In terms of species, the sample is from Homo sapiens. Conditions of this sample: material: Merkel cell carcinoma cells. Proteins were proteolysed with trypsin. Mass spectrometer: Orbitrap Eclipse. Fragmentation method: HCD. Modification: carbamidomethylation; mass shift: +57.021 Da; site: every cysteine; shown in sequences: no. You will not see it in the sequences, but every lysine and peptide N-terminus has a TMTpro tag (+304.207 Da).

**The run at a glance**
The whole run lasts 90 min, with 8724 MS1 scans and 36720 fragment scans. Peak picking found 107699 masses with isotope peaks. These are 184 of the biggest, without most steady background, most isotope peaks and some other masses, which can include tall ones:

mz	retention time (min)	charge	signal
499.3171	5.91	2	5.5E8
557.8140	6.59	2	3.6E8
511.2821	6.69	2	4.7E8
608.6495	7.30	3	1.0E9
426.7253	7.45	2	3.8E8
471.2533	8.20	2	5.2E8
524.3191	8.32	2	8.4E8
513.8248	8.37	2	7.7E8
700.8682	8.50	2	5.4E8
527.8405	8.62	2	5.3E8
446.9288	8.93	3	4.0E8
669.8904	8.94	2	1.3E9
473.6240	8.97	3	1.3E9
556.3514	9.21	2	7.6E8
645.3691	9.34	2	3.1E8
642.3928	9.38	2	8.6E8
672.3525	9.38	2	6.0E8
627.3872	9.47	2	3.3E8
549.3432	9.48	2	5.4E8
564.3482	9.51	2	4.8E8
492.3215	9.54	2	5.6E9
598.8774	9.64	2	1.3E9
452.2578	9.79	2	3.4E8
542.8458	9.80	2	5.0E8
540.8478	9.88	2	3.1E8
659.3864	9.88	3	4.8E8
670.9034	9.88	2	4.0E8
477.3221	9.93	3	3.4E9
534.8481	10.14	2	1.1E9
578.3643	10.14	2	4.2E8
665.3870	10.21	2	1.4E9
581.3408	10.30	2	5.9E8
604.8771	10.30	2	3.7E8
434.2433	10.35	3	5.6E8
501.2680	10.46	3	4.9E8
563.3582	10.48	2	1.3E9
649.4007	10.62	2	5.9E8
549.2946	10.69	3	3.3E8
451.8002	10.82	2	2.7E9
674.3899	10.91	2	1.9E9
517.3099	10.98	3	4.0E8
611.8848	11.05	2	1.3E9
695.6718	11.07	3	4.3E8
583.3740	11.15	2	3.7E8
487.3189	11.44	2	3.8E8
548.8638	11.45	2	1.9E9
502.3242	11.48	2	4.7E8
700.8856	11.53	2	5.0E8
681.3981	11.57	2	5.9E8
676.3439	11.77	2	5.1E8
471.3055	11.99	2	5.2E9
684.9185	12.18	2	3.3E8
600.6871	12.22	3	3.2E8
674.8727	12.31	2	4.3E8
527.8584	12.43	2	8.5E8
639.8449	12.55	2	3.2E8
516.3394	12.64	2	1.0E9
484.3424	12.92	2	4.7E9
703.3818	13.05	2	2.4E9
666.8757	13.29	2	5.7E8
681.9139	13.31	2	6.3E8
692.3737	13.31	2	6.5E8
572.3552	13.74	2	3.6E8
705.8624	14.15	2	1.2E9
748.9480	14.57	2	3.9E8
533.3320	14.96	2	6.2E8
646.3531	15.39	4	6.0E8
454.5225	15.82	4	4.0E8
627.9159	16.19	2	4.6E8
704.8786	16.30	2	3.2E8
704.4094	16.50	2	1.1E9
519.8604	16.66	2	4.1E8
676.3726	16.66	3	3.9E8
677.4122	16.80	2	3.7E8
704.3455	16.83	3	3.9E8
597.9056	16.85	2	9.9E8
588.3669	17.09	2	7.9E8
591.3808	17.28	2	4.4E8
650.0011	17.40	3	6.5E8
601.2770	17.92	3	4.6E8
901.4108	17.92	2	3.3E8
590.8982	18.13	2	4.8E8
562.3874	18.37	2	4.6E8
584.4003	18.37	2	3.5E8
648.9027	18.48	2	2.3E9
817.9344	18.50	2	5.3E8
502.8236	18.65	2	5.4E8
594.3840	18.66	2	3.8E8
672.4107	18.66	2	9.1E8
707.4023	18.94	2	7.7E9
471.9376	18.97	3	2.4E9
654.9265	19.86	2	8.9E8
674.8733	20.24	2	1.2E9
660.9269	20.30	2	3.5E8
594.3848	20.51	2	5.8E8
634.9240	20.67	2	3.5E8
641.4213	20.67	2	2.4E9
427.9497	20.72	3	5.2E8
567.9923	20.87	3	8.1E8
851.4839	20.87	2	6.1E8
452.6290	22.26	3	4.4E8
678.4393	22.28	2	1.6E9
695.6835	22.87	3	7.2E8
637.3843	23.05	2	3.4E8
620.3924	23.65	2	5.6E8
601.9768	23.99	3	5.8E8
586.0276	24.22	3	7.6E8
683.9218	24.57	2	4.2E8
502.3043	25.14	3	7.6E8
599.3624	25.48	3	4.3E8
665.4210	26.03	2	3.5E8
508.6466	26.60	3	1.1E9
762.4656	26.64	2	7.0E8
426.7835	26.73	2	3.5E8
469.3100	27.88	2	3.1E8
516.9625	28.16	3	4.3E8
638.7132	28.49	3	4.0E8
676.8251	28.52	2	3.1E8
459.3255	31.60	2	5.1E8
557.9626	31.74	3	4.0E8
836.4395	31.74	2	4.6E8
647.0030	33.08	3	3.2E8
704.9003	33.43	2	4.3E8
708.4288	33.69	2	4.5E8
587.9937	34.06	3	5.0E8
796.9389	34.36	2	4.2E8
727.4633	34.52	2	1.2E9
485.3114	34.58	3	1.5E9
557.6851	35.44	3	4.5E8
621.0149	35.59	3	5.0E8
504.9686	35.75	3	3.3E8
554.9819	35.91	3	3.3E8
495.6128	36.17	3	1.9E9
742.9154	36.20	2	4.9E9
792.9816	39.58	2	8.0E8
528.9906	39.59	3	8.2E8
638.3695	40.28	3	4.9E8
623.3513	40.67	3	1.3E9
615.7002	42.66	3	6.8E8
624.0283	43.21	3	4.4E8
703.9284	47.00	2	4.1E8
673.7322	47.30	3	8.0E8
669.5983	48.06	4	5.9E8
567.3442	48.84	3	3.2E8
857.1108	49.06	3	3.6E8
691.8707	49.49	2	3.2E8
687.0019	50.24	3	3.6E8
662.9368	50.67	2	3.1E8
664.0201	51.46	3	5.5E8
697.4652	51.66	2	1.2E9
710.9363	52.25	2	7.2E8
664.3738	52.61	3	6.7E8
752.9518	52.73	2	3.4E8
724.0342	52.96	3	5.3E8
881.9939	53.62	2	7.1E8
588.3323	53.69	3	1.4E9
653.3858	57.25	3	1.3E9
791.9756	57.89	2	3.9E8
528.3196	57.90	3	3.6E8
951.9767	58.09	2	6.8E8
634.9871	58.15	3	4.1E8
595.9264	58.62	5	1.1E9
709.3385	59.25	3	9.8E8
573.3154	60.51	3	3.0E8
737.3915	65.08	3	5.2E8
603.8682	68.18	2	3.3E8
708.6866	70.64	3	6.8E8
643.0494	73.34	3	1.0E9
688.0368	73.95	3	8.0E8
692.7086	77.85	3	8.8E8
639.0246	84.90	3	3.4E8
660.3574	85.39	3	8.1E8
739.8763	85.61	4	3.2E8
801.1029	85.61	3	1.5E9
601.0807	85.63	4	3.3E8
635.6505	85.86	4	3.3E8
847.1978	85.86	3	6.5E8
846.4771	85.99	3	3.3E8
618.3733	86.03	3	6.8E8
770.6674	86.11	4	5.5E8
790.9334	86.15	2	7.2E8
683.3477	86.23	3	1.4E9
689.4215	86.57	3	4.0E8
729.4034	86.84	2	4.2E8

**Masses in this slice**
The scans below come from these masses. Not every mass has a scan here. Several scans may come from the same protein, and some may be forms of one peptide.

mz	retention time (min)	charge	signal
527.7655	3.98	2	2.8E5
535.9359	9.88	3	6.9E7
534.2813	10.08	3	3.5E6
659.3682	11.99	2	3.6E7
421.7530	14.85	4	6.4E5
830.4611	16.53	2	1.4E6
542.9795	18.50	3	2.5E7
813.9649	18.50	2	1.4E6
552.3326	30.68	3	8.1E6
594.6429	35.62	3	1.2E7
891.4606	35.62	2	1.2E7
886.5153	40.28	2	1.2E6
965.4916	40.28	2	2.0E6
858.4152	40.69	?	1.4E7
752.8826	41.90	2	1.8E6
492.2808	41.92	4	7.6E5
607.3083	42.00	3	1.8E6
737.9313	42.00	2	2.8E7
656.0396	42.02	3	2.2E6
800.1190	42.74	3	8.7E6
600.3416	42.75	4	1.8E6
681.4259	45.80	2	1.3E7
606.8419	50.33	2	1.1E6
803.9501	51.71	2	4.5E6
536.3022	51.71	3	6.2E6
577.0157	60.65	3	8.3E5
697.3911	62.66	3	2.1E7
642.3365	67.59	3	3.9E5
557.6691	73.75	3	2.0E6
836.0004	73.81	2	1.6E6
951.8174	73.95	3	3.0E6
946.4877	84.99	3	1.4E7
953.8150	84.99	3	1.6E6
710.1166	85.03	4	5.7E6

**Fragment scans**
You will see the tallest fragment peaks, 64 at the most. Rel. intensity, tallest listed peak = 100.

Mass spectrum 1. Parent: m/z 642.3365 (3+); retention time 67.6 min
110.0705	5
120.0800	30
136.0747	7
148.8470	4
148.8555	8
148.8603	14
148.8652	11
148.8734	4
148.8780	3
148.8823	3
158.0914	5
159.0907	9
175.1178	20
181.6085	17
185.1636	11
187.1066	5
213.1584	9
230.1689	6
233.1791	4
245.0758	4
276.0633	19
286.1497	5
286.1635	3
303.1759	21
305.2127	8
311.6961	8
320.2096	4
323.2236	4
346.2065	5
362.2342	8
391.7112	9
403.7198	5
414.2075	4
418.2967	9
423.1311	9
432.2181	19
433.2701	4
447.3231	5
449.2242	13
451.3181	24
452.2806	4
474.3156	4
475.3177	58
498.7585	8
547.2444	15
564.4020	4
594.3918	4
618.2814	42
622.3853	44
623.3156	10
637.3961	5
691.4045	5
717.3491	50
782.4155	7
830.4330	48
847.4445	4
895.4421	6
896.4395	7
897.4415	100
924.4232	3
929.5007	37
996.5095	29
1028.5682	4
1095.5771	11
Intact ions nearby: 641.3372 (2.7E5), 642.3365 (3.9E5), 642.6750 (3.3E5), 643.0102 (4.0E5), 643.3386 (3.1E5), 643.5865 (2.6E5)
Putative peptide: GLFCDVVLVADEQR
Estimated confidence: probable
From: Kelch-like protein 36 (KLHL36, Q8N4N3)
Fragment annotation:
| m/z | ion |
|---|---|
| 120.0800 | Imm-F |
| 158.0914 | y1-NH3 |
| 175.1178 | y1 |
| 185.1636 | internal VL-CO |
| 213.1584 | internal VL |
| 245.0758 | internal DE |
| 276.0633 | internal CD |
| 286.1497 | y2-NH3 |
| 303.1759 | y2 |
| 305.2127 | cleaved tag |
| 362.2342 | b1 |
| 414.2075 | y3-H2O |
| 423.1311 | internal FCD |
| 432.2181 | y3 |
| 447.3231 | a2 |
| 475.3177 | b2 |
| 547.2444 | y4 |
| 594.3918 | a3 |
| 618.2814 | y5 |
| 622.3853 | b3 |
| 717.3491 | y6 |
| 782.4155 | b4 |
| 830.4330 | y7 |
| 897.4415 | b5 |
| 929.5007 | y8 |
| 996.5095 | b6 |
| 1028.5682 | y9 |
| 1095.5771 | b7 |

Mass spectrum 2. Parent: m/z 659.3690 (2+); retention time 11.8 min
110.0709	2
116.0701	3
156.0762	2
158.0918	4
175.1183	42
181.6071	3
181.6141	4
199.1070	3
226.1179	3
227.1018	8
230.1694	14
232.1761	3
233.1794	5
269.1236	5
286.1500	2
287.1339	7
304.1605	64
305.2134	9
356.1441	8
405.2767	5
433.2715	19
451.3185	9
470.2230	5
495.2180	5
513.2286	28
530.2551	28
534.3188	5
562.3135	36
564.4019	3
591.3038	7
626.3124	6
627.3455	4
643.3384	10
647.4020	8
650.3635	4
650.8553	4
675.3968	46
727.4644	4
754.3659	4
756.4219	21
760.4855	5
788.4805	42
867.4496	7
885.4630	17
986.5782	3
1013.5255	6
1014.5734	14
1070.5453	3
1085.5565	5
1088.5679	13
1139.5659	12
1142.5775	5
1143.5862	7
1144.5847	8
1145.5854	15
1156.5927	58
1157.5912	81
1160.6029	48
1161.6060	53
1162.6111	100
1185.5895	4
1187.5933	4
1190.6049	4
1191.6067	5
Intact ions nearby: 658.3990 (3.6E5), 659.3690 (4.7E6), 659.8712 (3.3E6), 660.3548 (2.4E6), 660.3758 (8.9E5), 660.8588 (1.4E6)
Putative peptide: QEILPEER
Estimated confidence: confident
From: Cold shock domain-containing protein E1 (CSDE1, O75534)
Fragment annotation:
| m/z | ion |
|---|---|
| 158.0918 | y1-NH3 |
| 175.1183 | y1 |
| 199.1070 | internal PE-CO |
| 227.1018 | internal PE |
| 286.1500 | y2-H2O |
| 287.1339 | y2-NH3 |
| 304.1605 | y2 |
| 305.2134 | cleaved tag |
| 356.1441 | internal PEE |
| 405.2767 | a1 |
| 433.2715 | b1 |
| 513.2286 | y4-NH3 |
| 530.2551 | y4 |
| 534.3188 | a2 |
| 562.3135 | b2 |
| 626.3124 | y5-NH3 |
| 643.3384 | y5 |
| 647.4020 | a3 |
| 650.3635 | parent-H2O^2 |
| 650.8553 | parent-NH3^2 |
| 675.3968 | b3 |
| 756.4219 | y6 |
| 760.4855 | a4 |
| 788.4805 | b4 |
| 867.4496 | y7-H2O |
| 885.4630 | y7 |
| 986.5782 | a6 |
| 1014.5734 | b6 |

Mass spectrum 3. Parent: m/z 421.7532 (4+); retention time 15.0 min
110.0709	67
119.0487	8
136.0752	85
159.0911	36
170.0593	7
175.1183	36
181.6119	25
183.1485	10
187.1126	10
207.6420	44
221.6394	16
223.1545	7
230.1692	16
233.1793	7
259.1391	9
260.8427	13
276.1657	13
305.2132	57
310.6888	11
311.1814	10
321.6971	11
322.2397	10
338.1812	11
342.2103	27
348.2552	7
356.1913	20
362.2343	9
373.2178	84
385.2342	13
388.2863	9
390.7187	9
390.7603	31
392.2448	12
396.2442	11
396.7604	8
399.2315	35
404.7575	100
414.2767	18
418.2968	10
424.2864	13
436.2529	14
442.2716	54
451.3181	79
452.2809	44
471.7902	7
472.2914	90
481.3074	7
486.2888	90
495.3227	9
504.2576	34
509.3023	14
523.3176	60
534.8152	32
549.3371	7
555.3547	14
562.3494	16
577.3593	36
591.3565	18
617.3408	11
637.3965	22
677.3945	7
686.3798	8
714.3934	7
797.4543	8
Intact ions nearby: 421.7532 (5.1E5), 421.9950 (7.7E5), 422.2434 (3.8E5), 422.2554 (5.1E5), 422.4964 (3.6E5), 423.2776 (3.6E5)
Putative peptide: HLQNLHWK
Estimated confidence: confident
From: tRNA (guanine(27)-N(2))-dimethyltransferase (TRMT1L, Q7Z2T5)
Fragment annotation:
| m/z | ion |
|---|---|
| 110.0709 | Imm-H |
| 159.0911 | Imm-W |
| 221.6394 | b1^2 |
| 305.2132 | cleaved tag |
| 310.6888 | y2-NH3^2 |
| 342.2103 | b3^2 |
| 356.1913 | internal LQN |
| 390.7187 | b4-NH3^2 |
| 399.2315 | b4^2 |
| 414.2767 | a1 |
| 442.2716 | b1 |
| 451.3181 | y1 |
| 555.3547 | b2 |
| 617.3408 | b7^2 |
| 637.3965 | y2 |
| 797.4543 | b4 |

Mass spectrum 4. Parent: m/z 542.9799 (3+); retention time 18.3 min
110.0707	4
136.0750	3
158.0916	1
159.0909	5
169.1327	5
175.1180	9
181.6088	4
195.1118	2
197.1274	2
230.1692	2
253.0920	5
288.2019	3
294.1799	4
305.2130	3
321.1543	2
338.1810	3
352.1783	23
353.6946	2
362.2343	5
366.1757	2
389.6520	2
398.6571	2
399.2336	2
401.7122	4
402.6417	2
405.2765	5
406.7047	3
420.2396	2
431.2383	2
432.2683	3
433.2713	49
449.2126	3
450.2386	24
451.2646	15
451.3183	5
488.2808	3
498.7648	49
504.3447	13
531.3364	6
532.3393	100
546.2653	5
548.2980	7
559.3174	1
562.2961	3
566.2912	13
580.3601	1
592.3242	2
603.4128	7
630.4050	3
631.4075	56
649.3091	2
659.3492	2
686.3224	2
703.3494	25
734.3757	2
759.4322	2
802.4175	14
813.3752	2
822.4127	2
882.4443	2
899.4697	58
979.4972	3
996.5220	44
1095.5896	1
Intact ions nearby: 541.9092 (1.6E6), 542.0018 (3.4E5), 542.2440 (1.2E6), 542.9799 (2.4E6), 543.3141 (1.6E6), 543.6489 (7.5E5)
Putative peptide: GAVVPPVHDIYR
Estimated confidence: confident
From: Cleavage stimulation factor subunit 3 (CSTF3, Q12996)
Fragment annotation:
| m/z | ion |
|---|---|
| 110.0707 | Imm-H |
| 136.0750 | Imm-Y |
| 158.0916 | y1-NH3 |
| 169.1327 | internal VP-CO |
| 175.1180 | y1 |
| 195.1118 | internal PP |
| 197.1274 | internal VP |
| 253.0920 | internal HD |
| 294.1799 | internal VPP |
| 305.2130 | cleaved tag |
| 321.1543 | y2-NH3 |
| 338.1810 | y2 |
| 352.1783 | y5^2 |
| 362.2343 | b1 |
| 366.1757 | internal HDI |
| 401.7122 | y6^2 |
| 405.2765 | a2 |
| 431.2383 | internal PPVH |
| 433.2713 | b2 |
| 449.2126 | internal PVHD |
| 450.2386 | y7^2 |
| 451.2646 | y3 |
| 498.7648 | y8^2 |
| 504.3447 | a3 |
| 532.3393 | b3 |
| 546.2653 | internal PPVHD |
| 548.2980 | y9^2 |
| 562.2961 | internal PVHDI |
| 566.2912 | y4 |
| 603.4128 | a4 |
| 631.4075 | b4 |
| 659.3492 | internal PPVHDI |
| 686.3224 | y5-NH3 |
| 703.3494 | y5 |
| 802.4175 | y6 |
| 882.4443 | y7-NH3 |
| 899.4697 | y7 |
| 979.4972 | y8-NH3 |
| 996.5220 | y8 |
| 1095.5896 | y9 |

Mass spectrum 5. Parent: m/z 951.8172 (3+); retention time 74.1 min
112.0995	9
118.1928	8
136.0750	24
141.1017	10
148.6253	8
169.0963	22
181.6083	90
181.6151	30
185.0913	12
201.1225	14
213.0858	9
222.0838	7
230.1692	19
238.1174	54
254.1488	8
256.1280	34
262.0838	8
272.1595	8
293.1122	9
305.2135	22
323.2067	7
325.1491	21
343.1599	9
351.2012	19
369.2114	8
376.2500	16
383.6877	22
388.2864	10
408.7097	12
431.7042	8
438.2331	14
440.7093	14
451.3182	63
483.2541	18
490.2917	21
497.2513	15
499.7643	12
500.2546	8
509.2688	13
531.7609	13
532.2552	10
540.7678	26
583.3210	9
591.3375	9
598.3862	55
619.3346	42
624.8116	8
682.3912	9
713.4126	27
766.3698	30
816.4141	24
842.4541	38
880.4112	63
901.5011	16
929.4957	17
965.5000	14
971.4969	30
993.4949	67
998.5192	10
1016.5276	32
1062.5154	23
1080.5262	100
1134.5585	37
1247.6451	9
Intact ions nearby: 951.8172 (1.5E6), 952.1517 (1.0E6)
Putative peptide: ANEM(ox)NISPASLASLYEEDFK
Estimated confidence: confident
From: Probable cysteine--tRNA ligase, mitochondrial (CARS2, Q9HA77)
Fragment annotation:
| m/z | ion |
|---|---|
| 136.0750 | Imm-Y |
| 141.1017 | internal PA-CO |
| 169.0963 | internal PA |
| 185.0913 | internal SP |
| 201.1225 | internal IS |
| 238.1174 | internal SPA-H2O |
| 254.1488 | internal ASL-H2O |
| 256.1280 | internal SPA |
| 262.0838 | internal M(ox)N |
| 272.1595 | internal ASL |
| 293.1122 | internal YE |
| 305.2135 | cleaved tag |
| 343.1599 | internal SPAS |
| 369.2114 | internal ISPA |
| 376.2500 | b1 |
| 451.3182 | y1 |
| 490.2917 | b2 |
| 591.3375 | a3 |
| 598.3862 | y2 |
| 619.3346 | b3 |
| 713.4126 | y3 |
| 766.3698 | b4 |
| 816.4141 | b5-CH4SO |
| 842.4541 | y4 |
| 880.4112 | b5 |
| 929.4957 | b6-CH4SO |
| 965.5000 | a6 |
| 971.4969 | y5 |
| 993.4949 | b6 |
| 1016.5276 | b7-CH4SO |
| 1062.5154 | b7-H2O |
| 1080.5262 | b7 |
| 1134.5585 | y6 |
| 1247.6451 | y7 |

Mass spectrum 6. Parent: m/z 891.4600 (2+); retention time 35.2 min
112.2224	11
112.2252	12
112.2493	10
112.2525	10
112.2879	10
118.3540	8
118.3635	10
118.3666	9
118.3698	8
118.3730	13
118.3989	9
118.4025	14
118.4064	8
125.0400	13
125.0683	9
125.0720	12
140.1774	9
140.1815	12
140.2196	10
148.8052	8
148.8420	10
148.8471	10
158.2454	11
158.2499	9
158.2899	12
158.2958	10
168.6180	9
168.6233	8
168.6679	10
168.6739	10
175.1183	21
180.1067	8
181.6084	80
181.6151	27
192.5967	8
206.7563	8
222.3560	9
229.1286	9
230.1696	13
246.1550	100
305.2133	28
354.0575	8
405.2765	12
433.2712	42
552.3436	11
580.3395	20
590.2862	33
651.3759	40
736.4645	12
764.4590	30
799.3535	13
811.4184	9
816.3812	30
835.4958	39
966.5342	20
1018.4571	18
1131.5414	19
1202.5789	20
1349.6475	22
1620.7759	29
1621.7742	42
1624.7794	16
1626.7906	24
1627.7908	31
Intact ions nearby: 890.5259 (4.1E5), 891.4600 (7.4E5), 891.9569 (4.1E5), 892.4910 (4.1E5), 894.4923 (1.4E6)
Putative peptide: QFALAMPEATGDAR
Estimated confidence: confident
From: Probable cysteine--tRNA ligase, mitochondrial (CARS2, Q9HA77)
Fragment annotation:
| m/z | ion |
|---|---|
| 175.1183 | y1 |
| 229.1286 | y2-NH3 |
| 246.1550 | y2 |
| 305.2133 | cleaved tag |
| 405.2765 | a1 |
| 433.2712 | b1 |
| 552.3436 | a2 |
| 580.3395 | b2 |
| 590.2862 | y6 |
| 651.3759 | b3 |
| 736.4645 | a4 |
| 764.4590 | b4 |
| 799.3535 | y8-NH3 |
| 816.3812 | y8 |
| 835.4958 | b5 |
| 966.5342 | b6 |
| 1018.4571 | y10 |
| 1131.5414 | y11 |
| 1202.5789 | y12 |
| 1349.6475 | y13 |

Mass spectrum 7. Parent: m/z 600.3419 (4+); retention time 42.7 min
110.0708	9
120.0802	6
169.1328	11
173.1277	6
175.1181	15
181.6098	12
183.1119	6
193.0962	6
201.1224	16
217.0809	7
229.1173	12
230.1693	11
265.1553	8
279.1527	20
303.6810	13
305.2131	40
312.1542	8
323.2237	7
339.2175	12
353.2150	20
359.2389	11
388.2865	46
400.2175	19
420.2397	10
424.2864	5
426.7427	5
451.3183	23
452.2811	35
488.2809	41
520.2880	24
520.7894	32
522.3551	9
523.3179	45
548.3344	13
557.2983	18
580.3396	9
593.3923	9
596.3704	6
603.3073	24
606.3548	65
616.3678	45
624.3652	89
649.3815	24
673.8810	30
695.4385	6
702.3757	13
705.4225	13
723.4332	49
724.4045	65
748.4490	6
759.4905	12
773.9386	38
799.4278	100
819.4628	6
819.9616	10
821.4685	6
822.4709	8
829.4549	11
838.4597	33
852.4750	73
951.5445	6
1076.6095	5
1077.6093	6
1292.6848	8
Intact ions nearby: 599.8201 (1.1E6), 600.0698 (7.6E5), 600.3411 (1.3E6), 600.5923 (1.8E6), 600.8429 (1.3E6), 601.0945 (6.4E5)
Putative peptide: FATVEVTDKPVDEALR
Estimated confidence: confident
From: Heme-binding protein 1 (HEBP1, Q9NRV9)
Fragment annotation:
| m/z | ion |
|---|---|
| 120.0802 | Imm-F |
| 173.1277 | internal TV-CO |
| 175.1181 | y1 |
| 183.1119 | internal TV-H2O |
| 201.1224 | internal TV |
| 217.0809 | internal TD |
| 229.1173 | internal VE |
| 305.2131 | cleaved tag |
| 312.1542 | internal PVD |
| 359.2389 | y3 |
| 400.2175 | y7^2 |
| 424.2864 | a1 |
| 452.2811 | b1 |
| 488.2809 | y4 |
| 523.3179 | b2 |
| 548.3344 | internal DK |
| 596.3704 | a3 |
| 603.3073 | y5 |
| 606.3548 | b3-H2O |
| 616.3678 | y8^2 |
| 624.3652 | b3 |
| 649.3815 | internal TDK |
| 673.8810 | y9^2 |
| 695.4385 | a4 |
| 702.3757 | y6 |
| 705.4225 | b4-H2O |
| 723.4332 | b4 |
| 724.4045 | y10^2 |
| 748.4490 | internal VTDK |
| 773.9386 | y11^2 |
| 799.4278 | y7 |
| 829.4549 | y12-H2O^2 |
| 838.4597 | y12^2 |
| 852.4750 | b5 |
| 951.5445 | b6 |

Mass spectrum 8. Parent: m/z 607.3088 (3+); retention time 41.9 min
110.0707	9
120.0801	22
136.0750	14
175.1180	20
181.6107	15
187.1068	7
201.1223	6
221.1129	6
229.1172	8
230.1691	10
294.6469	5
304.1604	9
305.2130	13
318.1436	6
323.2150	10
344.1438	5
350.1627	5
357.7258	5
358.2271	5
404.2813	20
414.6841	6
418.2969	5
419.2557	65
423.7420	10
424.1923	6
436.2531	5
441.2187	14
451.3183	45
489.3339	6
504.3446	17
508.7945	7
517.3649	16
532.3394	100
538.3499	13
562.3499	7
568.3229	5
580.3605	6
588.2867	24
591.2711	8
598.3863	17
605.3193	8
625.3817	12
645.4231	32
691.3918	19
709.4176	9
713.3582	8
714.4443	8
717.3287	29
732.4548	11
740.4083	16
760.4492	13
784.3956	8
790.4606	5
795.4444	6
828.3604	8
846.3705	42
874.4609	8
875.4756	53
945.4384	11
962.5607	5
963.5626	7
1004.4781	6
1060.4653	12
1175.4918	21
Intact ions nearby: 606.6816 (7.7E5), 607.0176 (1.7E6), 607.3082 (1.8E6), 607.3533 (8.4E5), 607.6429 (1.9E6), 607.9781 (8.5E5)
Putative peptide: NLLDDVEEFHER
Estimated confidence: confident
From: Lysine-specific demethylase 5A (KDM5A, P29375)
Fragment annotation:
| m/z | ion |
|---|---|
| 110.0707 | Imm-H |
| 120.0801 | Imm-F |
| 175.1180 | y1 |
| 201.1223 | internal LD-CO |
| 221.1129 | y3^2 |
| 229.1172 | internal LD |
| 294.6469 | y4^2 |
| 304.1604 | y2 |
| 305.2130 | cleaved tag |
| 344.1438 | internal LDD |
| 350.1627 | y5-H2O^2 |
| 414.6841 | y6-H2O^2 |
| 419.2557 | b1 |
| 424.1923 | y3-NH3 |
| 441.2187 | y3 |
| 504.3446 | a2 |
| 532.3394 | b2 |
| 588.2867 | y4 |
| 645.4231 | b3 |
| 717.3287 | y5 |
| 732.4548 | a4 |
| 760.4492 | b4 |
| 828.3604 | y6-H2O |
| 846.3705 | y6 |
| 875.4756 | b5 |
| 945.4384 | y7 |
| 1060.4653 | y8 |
| 1175.4918 | y9 |

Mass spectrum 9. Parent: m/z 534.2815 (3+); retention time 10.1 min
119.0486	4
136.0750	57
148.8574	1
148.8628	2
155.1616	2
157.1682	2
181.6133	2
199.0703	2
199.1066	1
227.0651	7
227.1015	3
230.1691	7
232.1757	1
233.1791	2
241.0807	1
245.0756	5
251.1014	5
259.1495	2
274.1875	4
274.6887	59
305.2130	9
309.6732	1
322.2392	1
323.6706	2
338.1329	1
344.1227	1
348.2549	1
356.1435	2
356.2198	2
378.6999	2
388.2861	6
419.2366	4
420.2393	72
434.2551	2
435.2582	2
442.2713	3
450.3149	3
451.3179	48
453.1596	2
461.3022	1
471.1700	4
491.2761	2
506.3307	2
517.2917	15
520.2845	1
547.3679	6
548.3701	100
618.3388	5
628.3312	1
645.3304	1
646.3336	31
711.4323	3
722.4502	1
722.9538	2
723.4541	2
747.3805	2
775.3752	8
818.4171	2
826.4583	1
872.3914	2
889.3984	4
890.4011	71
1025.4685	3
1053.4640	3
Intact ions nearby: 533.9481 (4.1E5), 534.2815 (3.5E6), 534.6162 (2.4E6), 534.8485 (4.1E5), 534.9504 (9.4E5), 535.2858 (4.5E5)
Putative peptide: DPEEDYPK
Estimated confidence: confident
From: Set1/Ash2 histone methyltransferase complex subunit ASH2 (ASH2L, Q9UBL3)
Fragment annotation:
| m/z | ion |
|---|---|
| 136.0750 | Imm-Y |
| 199.1066 | internal PE-CO |
| 227.0651 | internal ED-H2O |
| 227.1015 | internal PE |
| 245.0756 | internal ED |
| 274.6887 | y2^2 |
| 305.2130 | cleaved tag |
| 338.1329 | internal PEE-H2O |
| 356.1435 | internal PEE |
| 356.2198 | y3^2 |
| 420.2393 | b1 |
| 451.3179 | y1 |
| 471.1700 | internal PEED |
| 517.2917 | b2 |
| 548.3701 | y2 |
| 618.3388 | a3 |
| 646.3336 | b3 |
| 711.4323 | y3 |
| 747.3805 | a4 |
| 775.3752 | b4 |
| 826.4583 | y4 |
| 872.3914 | b5-H2O |
| 890.4011 | b5 |
| 1025.4685 | a6 |
| 1053.4640 | b6 |

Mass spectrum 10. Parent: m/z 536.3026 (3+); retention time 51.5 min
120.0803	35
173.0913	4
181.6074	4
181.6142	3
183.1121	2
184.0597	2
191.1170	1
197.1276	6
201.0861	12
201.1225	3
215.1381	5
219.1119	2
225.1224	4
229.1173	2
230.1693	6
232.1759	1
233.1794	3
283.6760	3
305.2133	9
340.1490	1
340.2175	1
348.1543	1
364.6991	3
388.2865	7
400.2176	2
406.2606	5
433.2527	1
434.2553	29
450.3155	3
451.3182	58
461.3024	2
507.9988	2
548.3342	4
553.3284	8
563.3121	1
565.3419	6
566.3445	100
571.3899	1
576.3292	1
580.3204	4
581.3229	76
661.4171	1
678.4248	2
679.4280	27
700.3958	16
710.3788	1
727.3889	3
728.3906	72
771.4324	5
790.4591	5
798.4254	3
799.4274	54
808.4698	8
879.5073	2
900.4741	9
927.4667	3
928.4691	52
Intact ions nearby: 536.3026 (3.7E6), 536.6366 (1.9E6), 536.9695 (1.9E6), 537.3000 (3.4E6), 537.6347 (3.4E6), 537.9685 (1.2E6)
Putative peptide: EFFAELDK
Estimated confidence: confident
From: AF4/FMR2 family member 4 (AFF4, Q9UHB7)
Fragment annotation:
| m/z | ion |
|---|---|
| 120.0803 | Imm-F |
| 173.0913 | internal AE-CO |
| 191.1170 | internal FA-CO |
| 201.0861 | internal AE |
| 201.1225 | internal LD-CO |
| 219.1119 | internal FA |
| 229.1173 | internal LD |
| 283.6760 | y2^2 |
| 305.2133 | cleaved tag |
| 340.2175 | y3^2 |
| 348.1543 | internal FAE |
| 406.2606 | a1 |
| 434.2553 | b1 |
| 451.3182 | y1 |
| 548.3342 | y2-H2O |
| 553.3284 | a2 |
| 563.3121 | b2-H2O |
| 566.3445 | y2 |
| 581.3229 | b2 |
| 661.4171 | y3-H2O |
| 679.4280 | y3 |
| 700.3958 | a3 |
| 710.3788 | b3-H2O |
| 728.3906 | b3 |
| 771.4324 | a4 |
| 790.4591 | y4-H2O |
| 799.4274 | b4 |
| 808.4698 | y4 |
| 879.5073 | y5 |
| 900.4741 | a5 |
| 928.4691 | b5 |

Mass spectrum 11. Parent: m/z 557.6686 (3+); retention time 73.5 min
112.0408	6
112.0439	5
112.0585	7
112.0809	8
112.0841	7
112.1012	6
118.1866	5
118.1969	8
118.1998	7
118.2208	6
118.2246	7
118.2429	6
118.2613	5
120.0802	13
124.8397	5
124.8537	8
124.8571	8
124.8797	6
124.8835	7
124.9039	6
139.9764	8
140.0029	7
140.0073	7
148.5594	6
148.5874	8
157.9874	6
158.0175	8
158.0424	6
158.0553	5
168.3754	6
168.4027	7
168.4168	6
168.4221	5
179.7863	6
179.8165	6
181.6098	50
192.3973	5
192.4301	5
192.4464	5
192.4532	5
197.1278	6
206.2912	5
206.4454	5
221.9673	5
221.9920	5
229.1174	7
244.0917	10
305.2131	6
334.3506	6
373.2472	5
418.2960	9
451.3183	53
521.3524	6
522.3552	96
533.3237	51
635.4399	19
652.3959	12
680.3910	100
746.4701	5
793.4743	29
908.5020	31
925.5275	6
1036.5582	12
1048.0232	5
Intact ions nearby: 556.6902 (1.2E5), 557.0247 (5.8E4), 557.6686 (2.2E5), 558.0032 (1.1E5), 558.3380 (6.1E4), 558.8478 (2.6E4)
Putative peptide: LDFLDQLAK
Estimated confidence: confident
From: Lysine-specific demethylase 5A (KDM5A, P29375)
Fragment annotation:
| m/z | ion |
|---|---|
| 120.0802 | Imm-F |
| 229.1174 | internal LD |
| 244.0917 | internal DQ |
| 305.2131 | cleaved tag |
| 418.2960 | b1 |
| 451.3183 | y1 |
| 522.3552 | y2 |
| 533.3237 | b2 |
| 635.4399 | y3 |
| 652.3959 | a3 |
| 680.3910 | b3 |
| 746.4701 | y4-NH3 |
| 793.4743 | b4 |
| 908.5020 | b5 |
| 1036.5582 | b6 |

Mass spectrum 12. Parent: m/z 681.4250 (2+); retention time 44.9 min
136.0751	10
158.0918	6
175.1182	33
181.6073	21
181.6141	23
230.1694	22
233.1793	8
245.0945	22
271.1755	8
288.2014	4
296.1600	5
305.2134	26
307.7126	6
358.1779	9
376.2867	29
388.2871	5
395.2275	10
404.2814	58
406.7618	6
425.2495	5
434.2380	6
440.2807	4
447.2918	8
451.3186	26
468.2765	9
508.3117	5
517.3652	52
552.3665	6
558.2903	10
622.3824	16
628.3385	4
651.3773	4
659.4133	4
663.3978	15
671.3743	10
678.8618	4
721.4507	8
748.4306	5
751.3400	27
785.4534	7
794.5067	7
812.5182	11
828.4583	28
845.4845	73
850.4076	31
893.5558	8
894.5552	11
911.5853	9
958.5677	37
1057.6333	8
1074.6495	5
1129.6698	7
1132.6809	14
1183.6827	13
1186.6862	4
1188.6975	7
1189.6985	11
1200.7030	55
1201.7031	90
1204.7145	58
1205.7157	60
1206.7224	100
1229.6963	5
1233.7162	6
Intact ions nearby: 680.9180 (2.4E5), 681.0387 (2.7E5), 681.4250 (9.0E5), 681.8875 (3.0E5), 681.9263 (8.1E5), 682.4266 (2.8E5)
Putative peptide: VLPPTVYLR
Estimated confidence: confident
From: Probable cysteine--tRNA ligase, mitochondrial (CARS2, Q9HA77)
Fragment annotation:
| m/z | ion |
|---|---|
| 136.0751 | Imm-Y |
| 158.0918 | y1-NH3 |
| 175.1182 | y1 |
| 271.1755 | y2-NH3 |
| 288.2014 | y2 |
| 296.1600 | internal PPT |
| 305.2134 | cleaved tag |
| 376.2867 | a1 |
| 395.2275 | internal PPTV |
| 404.2814 | b1 |
| 434.2380 | y3-NH3 |
| 517.3652 | b2 |
| 558.2903 | internal PPTVY |
| 651.3773 | y5 |
| 671.3743 | internal PPTVYL |
| 748.4306 | y6 |
| 794.5067 | b5-H2O |
| 812.5182 | b5 |
| 828.4583 | y7-NH3 |
| 845.4845 | y7 |
| 911.5853 | b6 |
| 958.5677 | y8 |
| 1074.6495 | b7 |

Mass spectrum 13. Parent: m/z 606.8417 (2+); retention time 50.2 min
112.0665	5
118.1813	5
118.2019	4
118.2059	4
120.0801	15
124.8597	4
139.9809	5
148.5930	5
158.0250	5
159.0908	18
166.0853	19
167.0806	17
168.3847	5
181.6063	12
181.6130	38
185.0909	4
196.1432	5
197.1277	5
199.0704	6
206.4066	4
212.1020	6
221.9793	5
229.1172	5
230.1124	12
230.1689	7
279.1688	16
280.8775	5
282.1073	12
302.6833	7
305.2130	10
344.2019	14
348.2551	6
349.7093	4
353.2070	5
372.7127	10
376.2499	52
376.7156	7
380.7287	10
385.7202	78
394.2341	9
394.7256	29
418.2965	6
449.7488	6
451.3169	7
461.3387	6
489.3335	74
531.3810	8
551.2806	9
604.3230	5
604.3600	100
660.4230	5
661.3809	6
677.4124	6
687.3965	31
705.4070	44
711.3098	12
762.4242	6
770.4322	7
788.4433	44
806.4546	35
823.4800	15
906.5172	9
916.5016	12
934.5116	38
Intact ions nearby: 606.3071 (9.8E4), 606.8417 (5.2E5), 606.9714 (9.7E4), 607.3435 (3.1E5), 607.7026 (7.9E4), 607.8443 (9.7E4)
Putative peptide: AIDTTQLF
Estimated confidence: confident
From: Phosphoenolpyruvate carboxykinase [GTP], mitochondrial (PCK2, Q16822)
Fragment annotation:
| m/z | ion |
|---|---|
| 120.0801 | Imm-F |
| 166.0853 | y1 |
| 212.1020 | internal TQ-H2O |
| 229.1172 | internal ID |
| 230.1124 | internal TQ |
| 279.1688 | y2 |
| 305.2130 | cleaved tag |
| 348.2551 | a1 |
| 376.2499 | b1 |
| 461.3387 | a2 |
| 489.3335 | b2 |
| 604.3600 | b3 |
| 677.4124 | a4 |
| 687.3965 | b4-H2O |
| 705.4070 | b4 |
| 788.4433 | b5-H2O |
| 806.4546 | b5 |
| 906.5172 | a6 |
| 916.5016 | b6-H2O |
| 934.5116 | b6 |

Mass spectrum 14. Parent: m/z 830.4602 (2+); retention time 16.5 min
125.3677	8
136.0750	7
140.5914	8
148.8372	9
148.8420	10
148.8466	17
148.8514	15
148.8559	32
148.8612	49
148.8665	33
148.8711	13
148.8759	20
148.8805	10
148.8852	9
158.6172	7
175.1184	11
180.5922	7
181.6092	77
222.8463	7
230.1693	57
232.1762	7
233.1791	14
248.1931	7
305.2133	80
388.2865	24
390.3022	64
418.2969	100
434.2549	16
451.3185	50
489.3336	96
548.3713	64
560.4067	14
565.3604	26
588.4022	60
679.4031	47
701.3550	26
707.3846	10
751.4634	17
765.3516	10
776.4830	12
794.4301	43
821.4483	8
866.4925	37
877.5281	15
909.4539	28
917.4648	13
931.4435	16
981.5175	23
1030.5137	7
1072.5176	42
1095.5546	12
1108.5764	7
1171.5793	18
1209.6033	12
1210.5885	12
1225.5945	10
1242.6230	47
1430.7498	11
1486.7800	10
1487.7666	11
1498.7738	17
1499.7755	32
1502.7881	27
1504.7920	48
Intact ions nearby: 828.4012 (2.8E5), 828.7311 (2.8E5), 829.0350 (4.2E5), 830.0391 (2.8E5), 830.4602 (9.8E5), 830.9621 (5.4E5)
Putative peptide: IAVYDDNNK
Estimated confidence: confident
From: 1-phosphatidylinositol 4,5-bisphosphate phosphodiesterase beta-4 (PLCB4, Q15147)
Fragment annotation:
| m/z | ion |
|---|---|
| 136.0750 | Imm-Y |
| 305.2133 | cleaved tag |
| 390.3022 | a1 |
| 418.2969 | b1 |
| 451.3185 | y1 |
| 489.3336 | b2 |
| 560.4067 | a3 |
| 565.3604 | y2 |
| 588.4022 | b3 |
| 679.4031 | y3 |
| 751.4634 | b4 |
| 794.4301 | y4 |
| 821.4483 | parent-H2O^2 |
| 866.4925 | b5 |
| 909.4539 | y5 |
| 981.5175 | b6 |
| 1072.5176 | y6 |
| 1095.5546 | b7 |
| 1171.5793 | y7 |
| 1209.6033 | b8 |
| 1225.5945 | y8-NH3 |
| 1242.6230 | y8 |

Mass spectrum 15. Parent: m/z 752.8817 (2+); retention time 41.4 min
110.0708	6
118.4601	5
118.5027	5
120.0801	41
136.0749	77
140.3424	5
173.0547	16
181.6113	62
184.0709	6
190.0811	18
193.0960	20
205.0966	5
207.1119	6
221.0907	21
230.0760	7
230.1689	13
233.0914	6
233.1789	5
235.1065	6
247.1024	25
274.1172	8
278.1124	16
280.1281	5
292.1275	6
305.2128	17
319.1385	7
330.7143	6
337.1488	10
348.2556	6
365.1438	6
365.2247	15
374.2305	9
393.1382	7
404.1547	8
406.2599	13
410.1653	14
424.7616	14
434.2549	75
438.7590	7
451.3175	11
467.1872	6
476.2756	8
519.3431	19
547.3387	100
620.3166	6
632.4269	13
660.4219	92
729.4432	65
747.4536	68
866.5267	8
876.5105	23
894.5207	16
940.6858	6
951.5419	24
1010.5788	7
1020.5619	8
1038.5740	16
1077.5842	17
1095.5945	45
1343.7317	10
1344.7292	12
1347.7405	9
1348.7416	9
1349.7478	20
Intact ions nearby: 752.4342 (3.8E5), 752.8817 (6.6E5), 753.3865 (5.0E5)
Putative peptide: EIISFGSGYGGN
Estimated confidence: confident
From: Phosphoenolpyruvate carboxykinase [GTP], mitochondrial (PCK2, Q16822) (or a close relative)
Fragment annotation:
| m/z | ion |
|---|---|
| 120.0801 | Imm-F |
| 136.0749 | Imm-Y |
| 173.0547 | y2-NH3 |
| 190.0811 | y2 |
| 193.0960 | internal GY-CO |
| 205.0966 | internal FG |
| 207.1119 | internal SF-CO |
| 221.0907 | internal GY |
| 230.0760 | y3-NH3 |
| 235.1065 | internal SF |
| 247.1024 | y3 |
| 274.1172 | internal SFG-H2O |
| 278.1124 | internal GYG |
| 292.1275 | internal SFG |
| 305.2128 | cleaved tag |
| 365.1438 | internal GSGY |
| 393.1382 | y4-NH3 |
| 406.2599 | a1 |
| 410.1653 | y4 |
| 434.2549 | b1 |
| 467.1872 | y5 |
| 519.3431 | a2 |
| 547.3387 | b2 |
| 632.4269 | a3 |
| 660.4219 | b3 |
| 729.4432 | b4-H2O |
| 747.4536 | b4 |
| 866.5267 | a5 |
| 876.5105 | b5-H2O |
| 894.5207 | b5 |
| 951.5419 | b6 |
| 1010.5788 | a7 |
| 1020.5619 | b7-H2O |
| 1038.5740 | b7 |
| 1077.5842 | b8-H2O |
| 1095.5945 | b8 |

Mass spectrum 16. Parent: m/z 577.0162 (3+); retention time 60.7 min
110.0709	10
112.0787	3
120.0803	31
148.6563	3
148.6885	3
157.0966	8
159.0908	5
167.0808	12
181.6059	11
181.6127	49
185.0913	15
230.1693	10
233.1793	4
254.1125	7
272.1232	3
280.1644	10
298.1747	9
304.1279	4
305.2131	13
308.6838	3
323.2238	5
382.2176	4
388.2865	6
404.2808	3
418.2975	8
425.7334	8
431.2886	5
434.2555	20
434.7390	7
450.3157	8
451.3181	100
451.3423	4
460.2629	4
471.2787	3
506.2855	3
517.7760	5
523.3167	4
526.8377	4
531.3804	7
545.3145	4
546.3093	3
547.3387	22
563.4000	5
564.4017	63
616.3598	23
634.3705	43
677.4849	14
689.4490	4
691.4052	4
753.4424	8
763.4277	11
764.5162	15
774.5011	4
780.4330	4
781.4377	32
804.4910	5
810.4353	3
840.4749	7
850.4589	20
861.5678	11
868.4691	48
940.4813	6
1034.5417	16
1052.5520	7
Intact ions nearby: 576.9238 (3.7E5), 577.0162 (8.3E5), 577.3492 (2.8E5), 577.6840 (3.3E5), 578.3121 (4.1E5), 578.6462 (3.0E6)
Putative peptide: ELSFSPSLLK
Estimated confidence: confident
From: Bridge-like lipid transfer protein family member 2 (BLTP2, Q14667)
Fragment annotation:
| m/z | ion |
|---|---|
| 120.0803 | Imm-F |
| 157.0966 | internal SP-CO |
| 167.0808 | internal SP-H2O |
| 185.0913 | internal SP |
| 254.1125 | internal SPS-H2O |
| 272.1232 | internal SPS |
| 280.1644 | internal PSL-H2O |
| 298.1747 | internal PSL |
| 305.2131 | cleaved tag |
| 431.2886 | y5^2 |
| 434.2555 | b1 |
| 451.3181 | y1 |
| 547.3387 | b2 |
| 564.4017 | y2 |
| 616.3598 | b3-H2O |
| 634.3705 | b3 |
| 677.4849 | y3 |
| 753.4424 | a4 |
| 763.4277 | b4-H2O |
| 764.5162 | y4 |
| 781.4377 | b4 |
| 840.4749 | a5 |
| 850.4589 | b5-H2O |
| 861.5678 | y5 |
| 868.4691 | b5 |
| 1034.5417 | b7-H2O |
| 1052.5520 | b7 |

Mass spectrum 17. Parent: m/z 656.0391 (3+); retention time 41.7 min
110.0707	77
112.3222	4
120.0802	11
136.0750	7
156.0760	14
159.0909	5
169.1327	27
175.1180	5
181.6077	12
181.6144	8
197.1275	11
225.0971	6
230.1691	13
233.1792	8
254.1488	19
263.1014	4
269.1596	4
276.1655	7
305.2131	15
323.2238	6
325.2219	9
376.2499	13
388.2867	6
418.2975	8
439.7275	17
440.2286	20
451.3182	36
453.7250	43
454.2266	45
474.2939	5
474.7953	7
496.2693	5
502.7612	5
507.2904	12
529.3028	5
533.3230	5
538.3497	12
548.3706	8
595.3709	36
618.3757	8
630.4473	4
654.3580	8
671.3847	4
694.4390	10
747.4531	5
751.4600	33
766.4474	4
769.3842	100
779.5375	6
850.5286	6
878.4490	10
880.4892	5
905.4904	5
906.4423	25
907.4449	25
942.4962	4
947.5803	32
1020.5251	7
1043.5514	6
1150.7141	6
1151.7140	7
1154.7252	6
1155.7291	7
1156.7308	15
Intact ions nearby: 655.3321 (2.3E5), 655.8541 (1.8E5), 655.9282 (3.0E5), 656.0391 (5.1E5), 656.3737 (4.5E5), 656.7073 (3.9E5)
Putative peptide: AMFDHIPVGVGSK
Estimated confidence: confident
From: RNA-splicing ligase RtcB homolog (RTCB, Q9Y3I0)
Fragment annotation:
| m/z | ion |
|---|---|
| 110.0707 | Imm-H |
| 120.0802 | Imm-F |
| 169.1327 | internal PV-CO |
| 197.1275 | internal PV |
| 254.1488 | internal PVG |
| 263.1014 | internal FD |
| 305.2131 | cleaved tag |
| 376.2499 | b1 |
| 451.3182 | y1 |
| 453.7250 | b5^2 |
| 454.2266 | b5^2+i |
| 474.2939 | y7^2 |
| 507.2904 | b2 |
| 538.3497 | y2 |
| 595.3709 | y3 |
| 654.3580 | b3 |
| 694.4390 | y4 |
| 751.4600 | y5 |
| 769.3842 | b4 |
| 850.5286 | y6 |
| 878.4490 | a5 |
| 906.4423 | b5 |
| 907.4449 | b5+i |
| 947.5803 | y7 |

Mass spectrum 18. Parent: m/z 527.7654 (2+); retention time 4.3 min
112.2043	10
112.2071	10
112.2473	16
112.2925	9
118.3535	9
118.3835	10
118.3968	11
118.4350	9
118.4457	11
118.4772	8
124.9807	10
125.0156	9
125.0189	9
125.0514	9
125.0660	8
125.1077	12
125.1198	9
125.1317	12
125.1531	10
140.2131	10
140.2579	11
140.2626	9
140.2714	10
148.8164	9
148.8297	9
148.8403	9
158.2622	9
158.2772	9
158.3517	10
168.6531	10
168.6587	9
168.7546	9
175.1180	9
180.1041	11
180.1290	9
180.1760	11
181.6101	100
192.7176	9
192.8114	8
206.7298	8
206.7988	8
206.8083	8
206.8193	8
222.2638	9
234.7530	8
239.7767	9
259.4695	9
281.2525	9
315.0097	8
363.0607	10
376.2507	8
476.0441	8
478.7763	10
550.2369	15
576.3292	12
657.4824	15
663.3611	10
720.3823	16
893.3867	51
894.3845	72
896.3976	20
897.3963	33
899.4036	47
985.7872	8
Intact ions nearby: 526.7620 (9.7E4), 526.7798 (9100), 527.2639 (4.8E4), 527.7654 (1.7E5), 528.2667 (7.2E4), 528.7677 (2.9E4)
Putative peptide: AEASGCR
Estimated confidence: probable
From: tRNA (guanine(27)-N(2))-dimethyltransferase (TRMT1L, Q7Z2T5)
Fragment annotation:
| m/z | ion |
|---|---|
| 175.1180 | y1 |
| 376.2507 | b1 |
| 550.2369 | y5 |
| 576.3292 | b3 |
| 663.3611 | b4 |
| 720.3823 | b5 |

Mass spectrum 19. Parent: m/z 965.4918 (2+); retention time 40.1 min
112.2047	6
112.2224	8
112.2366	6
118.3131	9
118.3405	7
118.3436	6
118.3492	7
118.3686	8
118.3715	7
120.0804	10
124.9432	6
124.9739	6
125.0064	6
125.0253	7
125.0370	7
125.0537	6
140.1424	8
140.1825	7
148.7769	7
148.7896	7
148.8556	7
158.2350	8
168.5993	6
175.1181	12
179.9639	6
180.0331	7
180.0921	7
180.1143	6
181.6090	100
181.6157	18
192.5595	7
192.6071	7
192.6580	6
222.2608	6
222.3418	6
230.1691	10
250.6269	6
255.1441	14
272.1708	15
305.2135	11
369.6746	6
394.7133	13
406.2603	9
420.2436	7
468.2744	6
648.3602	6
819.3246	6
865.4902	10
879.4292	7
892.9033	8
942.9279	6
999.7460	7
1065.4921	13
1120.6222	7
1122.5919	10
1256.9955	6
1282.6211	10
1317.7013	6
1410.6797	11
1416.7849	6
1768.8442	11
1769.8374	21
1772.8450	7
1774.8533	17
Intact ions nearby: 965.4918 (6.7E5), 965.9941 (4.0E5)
Putative peptide: TNQCAGEFVVTFPR
Estimated confidence: confident
From: Lysine-specific demethylase 5A (KDM5A, P29375)
Fragment annotation:
| m/z | ion |
|---|---|
| 120.0804 | Imm-F |
| 175.1181 | y1 |
| 255.1441 | y2-NH3 |
| 272.1708 | y2 |
| 305.2135 | cleaved tag |
| 406.2603 | b1 |
| 648.3602 | b3 |
| 865.4902 | y7 |
| 879.4292 | b5 |
| 1065.4921 | b7 |
| 1122.5919 | y10 |
| 1282.6211 | y11 |

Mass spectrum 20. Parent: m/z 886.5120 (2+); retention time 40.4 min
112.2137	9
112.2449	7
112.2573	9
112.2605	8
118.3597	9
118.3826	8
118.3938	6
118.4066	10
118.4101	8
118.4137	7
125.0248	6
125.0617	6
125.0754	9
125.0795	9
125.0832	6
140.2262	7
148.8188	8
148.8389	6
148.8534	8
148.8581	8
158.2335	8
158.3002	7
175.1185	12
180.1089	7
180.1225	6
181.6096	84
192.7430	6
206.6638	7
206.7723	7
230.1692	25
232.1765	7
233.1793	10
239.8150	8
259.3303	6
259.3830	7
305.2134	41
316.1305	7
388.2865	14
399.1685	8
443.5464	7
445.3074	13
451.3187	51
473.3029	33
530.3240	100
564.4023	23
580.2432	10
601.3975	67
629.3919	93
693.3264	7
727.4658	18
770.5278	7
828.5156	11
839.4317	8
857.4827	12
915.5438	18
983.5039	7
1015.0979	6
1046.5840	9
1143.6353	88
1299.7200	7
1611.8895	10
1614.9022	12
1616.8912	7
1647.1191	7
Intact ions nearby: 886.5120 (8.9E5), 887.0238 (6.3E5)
Putative peptide: PAGVPMSTYLK
Estimated confidence: confident
From: Ubiquinol-cytochrome c reductase complex assembly factor 6 (UQCC6, Q69YU5)
Fragment annotation:
| m/z | ion |
|---|---|
| 305.2134 | cleaved tag |
| 316.1305 | internal PMS |
| 445.3074 | a2 |
| 451.3187 | y1 |
| 473.3029 | b2 |
| 530.3240 | b3 |
| 564.4023 | y2 |
| 580.2432 | internal PMSTY |
| 601.3975 | a4 |
| 629.3919 | b4 |
| 693.3264 | internal PMSTYL |
| 727.4658 | y3 |
| 828.5156 | y4 |
| 857.4827 | b6 |
| 915.5438 | y5 |
| 1046.5840 | y6 |
| 1143.6353 | y7 |
| 1299.7200 | y9 |

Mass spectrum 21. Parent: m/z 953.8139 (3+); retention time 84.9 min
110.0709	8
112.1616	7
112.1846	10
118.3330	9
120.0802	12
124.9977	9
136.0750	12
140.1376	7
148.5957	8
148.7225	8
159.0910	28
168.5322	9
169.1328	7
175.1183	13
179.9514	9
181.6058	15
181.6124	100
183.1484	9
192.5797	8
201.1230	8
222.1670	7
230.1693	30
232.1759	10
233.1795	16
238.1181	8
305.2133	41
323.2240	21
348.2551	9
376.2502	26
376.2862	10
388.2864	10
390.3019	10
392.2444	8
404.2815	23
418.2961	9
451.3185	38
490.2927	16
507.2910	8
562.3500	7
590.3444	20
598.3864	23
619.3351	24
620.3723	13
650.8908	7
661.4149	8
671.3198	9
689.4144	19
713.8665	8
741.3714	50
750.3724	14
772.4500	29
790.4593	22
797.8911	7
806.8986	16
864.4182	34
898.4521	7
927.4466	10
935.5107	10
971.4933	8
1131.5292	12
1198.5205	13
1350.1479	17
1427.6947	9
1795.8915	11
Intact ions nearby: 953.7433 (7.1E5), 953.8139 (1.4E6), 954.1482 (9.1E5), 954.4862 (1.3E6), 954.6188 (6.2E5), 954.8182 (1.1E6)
Putative peptide: ANEMNISPASLASLYEEDFK plus a sodium ion in place of a proton (+21.982 Da), site not determined
Estimated confidence: possible
From: Probable cysteine--tRNA ligase, mitochondrial (CARS2, Q9HA77), if the peptide is right
Fragment annotation:
| m/z | ion |
|---|---|
| 120.0802 | Imm-F |
| 136.0750 | Imm-Y |
| 305.2133 | cleaved tag |
| 348.2551 | a1 |
| 376.2502 | b1 |
| 451.3185 | y1 |
| 490.2927 | b2 |
| 598.3864 | y2 |
| 619.3351 | b3 |
| 750.3724 | b4 |
| 864.4182 | b5 |
| 898.4521 | y13^2 |
| 1427.6947 | y9 |
| 1795.8915 | y13 |

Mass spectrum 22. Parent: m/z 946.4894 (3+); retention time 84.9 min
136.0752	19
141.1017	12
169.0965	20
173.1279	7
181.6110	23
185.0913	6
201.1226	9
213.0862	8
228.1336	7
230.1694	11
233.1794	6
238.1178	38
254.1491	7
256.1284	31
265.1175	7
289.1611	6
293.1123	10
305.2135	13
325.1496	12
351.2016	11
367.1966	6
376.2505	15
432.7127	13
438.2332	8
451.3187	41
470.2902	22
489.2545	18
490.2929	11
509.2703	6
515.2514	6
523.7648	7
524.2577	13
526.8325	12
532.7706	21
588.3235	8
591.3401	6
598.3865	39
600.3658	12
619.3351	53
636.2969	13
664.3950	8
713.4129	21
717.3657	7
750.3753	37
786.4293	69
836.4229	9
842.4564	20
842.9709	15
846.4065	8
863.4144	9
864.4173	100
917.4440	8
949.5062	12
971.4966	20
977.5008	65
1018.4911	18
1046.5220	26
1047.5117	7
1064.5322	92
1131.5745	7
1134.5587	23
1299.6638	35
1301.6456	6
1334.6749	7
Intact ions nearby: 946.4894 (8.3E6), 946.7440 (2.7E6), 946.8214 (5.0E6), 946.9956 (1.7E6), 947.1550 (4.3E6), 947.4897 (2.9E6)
Compared with scan 5, the neutral mass is about 15.98 Da lighter. Shared peaks include that scan's b2, b3, y1, y2, y3, y4, y5 and y6. Shifted by that mass: that scan's b4 to 750.3753, b5 to 864.4173, b6 to 977.5008, b7 to 1064.5322.
Putative peptide: ANEMNISPASLASLYEEDFK
Estimated confidence: confident
From: Probable cysteine--tRNA ligase, mitochondrial (CARS2, Q9HA77)
Fragment annotation:
| m/z | ion |
|---|---|
| 136.0752 | Imm-Y |
| 141.1017 | internal PA-CO |
| 169.0965 | internal PA |
| 173.1279 | internal IS-CO |
| 185.0913 | internal SP |
| 201.1226 | internal IS |
| 228.1336 | internal NI |
| 238.1178 | internal SPA-H2O |
| 256.1284 | internal SPA |
| 265.1175 | internal YE-CO |
| 293.1123 | internal YE |
| 305.2135 | cleaved tag |
| 376.2505 | b1 |
| 451.3187 | y1 |
| 490.2929 | b2 |
| 591.3401 | a3 |
| 598.3865 | y2 |
| 619.3351 | b3 |
| 713.4129 | y3 |
| 750.3753 | b4 |
| 836.4229 | a5 |
| 842.4564 | y4 |
| 846.4065 | b5-H2O |
| 864.4173 | b5 |
| 949.5062 | a6 |
| 971.4966 | y5 |
| 977.5008 | b6 |
| 1046.5220 | b7-H2O |
| 1047.5117 | b7-NH3 |
| 1064.5322 | b7 |
| 1134.5587 | y6 |
| 1301.6456 | b10-H2O |
| 1334.6749 | y8 |
Probable co-eluting peptide: KSDLFQEDLYPPTAGPDPALTAEEWLGGR [z=4] - y3 289.1611, y5 588.3235, y6 717.3657, y8 917.4440, y9 1018.4911, y10 1131.5745, y12 1299.6638

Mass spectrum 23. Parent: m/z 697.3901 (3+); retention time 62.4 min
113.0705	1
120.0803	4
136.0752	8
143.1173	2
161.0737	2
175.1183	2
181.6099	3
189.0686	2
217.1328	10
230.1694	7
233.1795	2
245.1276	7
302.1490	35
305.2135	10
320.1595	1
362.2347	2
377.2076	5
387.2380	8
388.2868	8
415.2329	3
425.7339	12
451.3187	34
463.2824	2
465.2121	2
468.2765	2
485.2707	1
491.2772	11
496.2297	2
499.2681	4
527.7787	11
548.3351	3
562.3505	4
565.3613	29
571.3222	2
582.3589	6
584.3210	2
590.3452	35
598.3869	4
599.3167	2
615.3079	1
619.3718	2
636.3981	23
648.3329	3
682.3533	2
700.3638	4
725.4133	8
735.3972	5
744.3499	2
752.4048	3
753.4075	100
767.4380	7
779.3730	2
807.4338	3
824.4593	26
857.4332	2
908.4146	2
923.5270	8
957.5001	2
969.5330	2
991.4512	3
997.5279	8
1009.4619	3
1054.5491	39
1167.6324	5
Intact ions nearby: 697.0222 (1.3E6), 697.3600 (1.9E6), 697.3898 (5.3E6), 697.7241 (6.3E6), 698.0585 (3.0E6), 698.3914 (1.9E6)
Putative peptide: GEVYPFGIVGMANK
Estimated confidence: confident
From: Cold shock domain-containing protein E1 (CSDE1, O75534)
Fragment annotation:
| m/z | ion |
|---|---|
| 120.0803 | Imm-F |
| 136.0752 | Imm-Y |
| 161.0737 | internal GM-CO |
| 189.0686 | internal GM |
| 217.1328 | internal PF-CO |
| 245.1276 | internal PF |
| 302.1490 | internal PFG |
| 305.2135 | cleaved tag |
| 362.2347 | b1 |
| 415.2329 | internal PFGI |
| 451.3187 | y1 |
| 463.2824 | a2 |
| 465.2121 | internal YPFG |
| 491.2772 | b2 |
| 548.3351 | y2-NH3 |
| 562.3505 | a3 |
| 565.3613 | y2 |
| 571.3222 | internal PFGIVG |
| 590.3452 | b3 |
| 619.3718 | y3-NH3 |
| 636.3981 | y3 |
| 725.4133 | a4 |
| 735.3972 | b4-H2O |
| 753.4075 | b4 |
| 767.4380 | y4 |
| 807.4338 | y5-NH3 |
| 824.4593 | y5 |
| 923.5270 | y6 |
| 969.5330 | a6 |
| 997.5279 | b6 |
| 1054.5491 | b7 |
| 1167.6324 | b8 |

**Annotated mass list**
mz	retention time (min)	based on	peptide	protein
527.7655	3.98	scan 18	AEASGCR	TRMT1L
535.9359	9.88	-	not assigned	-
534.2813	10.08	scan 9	DPEEDYPK	ASH2L
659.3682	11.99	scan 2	QEILPEER	CSDE1
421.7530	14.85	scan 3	HLQNLHWK	TRMT1L
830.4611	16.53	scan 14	IAVYDDNNK	PLCB4
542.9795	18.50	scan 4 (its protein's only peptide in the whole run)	GAVVPPVHDIYR	CSTF3 (rests on one peptide)
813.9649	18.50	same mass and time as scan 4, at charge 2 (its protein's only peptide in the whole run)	GAVVPPVHDIYR	CSTF3 (rests on one peptide)
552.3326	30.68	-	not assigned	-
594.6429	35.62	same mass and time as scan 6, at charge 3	QFALAMPEATGDAR	CARS2
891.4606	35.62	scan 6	QFALAMPEATGDAR	CARS2
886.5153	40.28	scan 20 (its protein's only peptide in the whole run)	PAGVPMSTYLK	UQCC6 (rests on one peptide)
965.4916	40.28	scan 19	TNQCAGEFVVTFPR	KDM5A
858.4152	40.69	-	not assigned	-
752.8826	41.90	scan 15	EIISFGSGYGGN	PCK2 (or a close relative)
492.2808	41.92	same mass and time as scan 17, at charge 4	AMFDHIPVGVGSK	RTCB
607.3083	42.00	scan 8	NLLDDVEEFHER	KDM5A
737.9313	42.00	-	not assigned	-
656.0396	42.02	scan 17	AMFDHIPVGVGSK	RTCB
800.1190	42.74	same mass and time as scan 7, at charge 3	FATVEVTDKPVDEALR	HEBP1
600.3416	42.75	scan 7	FATVEVTDKPVDEALR	HEBP1
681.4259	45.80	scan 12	VLPPTVYLR	CARS2
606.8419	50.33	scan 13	AIDTTQLF	PCK2
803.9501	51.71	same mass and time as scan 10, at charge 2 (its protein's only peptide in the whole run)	EFFAELDK	AFF4 (rests on one peptide)
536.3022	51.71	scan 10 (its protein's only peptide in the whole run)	EFFAELDK	AFF4 (rests on one peptide)
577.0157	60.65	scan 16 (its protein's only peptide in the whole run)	ELSFSPSLLK	BLTP2 (rests on one peptide)
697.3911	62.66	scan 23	GEVYPFGIVGMANK	CSDE1
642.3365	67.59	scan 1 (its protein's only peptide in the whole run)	GLFCDVVLVADEQR	KLHL36 (rests on one peptide)
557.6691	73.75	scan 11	LDFLDQLAK	KDM5A
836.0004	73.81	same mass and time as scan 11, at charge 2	LDFLDQLAK	KDM5A
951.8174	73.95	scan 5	ANEM(ox)NISPASLASLYEEDFK	CARS2
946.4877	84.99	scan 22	ANEMNISPASLASLYEEDFK	CARS2
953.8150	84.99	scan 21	ANEMNISPASLASLYEEDFK + a sodium ion in place of a proton (+21.982 Da) (site open) (only a guess)	CARS2, if the peptide is right
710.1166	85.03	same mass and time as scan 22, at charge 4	ANEMNISPASLASLYEEDFK	CARS2

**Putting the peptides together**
- Scans 2 and 23: 2 peptides of Cold shock domain-containing protein E1 (CSDE1, O75534). These scans cover residues 92-99 and 629-642 of its 798 residues.
- Scans 3 and 18: 2 peptides of tRNA (guanine(27)-N(2))-dimethyltransferase (TRMT1L, Q7Z2T5). These scans cover residues 140-147 and 725-731 of its 733 residues.
- Scans 5, 6, 12 and 22: 3 peptides of Probable cysteine--tRNA ligase, mitochondrial (CARS2, Q9HA77). These scans cover residues 129-148, 156-164 and 499-512 of its 564 residues. Scan 21 may belong here too.
- Scans 8, 11 and 19: 3 peptides of Lysine-specific demethylase 5A (KDM5A, P29375). These scans cover residues 88-96, 555-568 and 848-859 of its 1690 residues.
- Scans 13 and 15: 2 peptides of Phosphoenolpyruvate carboxykinase [GTP], mitochondrial (PCK2, Q16822). These scans cover residues 245-256 and 589-596 of its 640 residues. 1 of the peptides could also come from a close relative.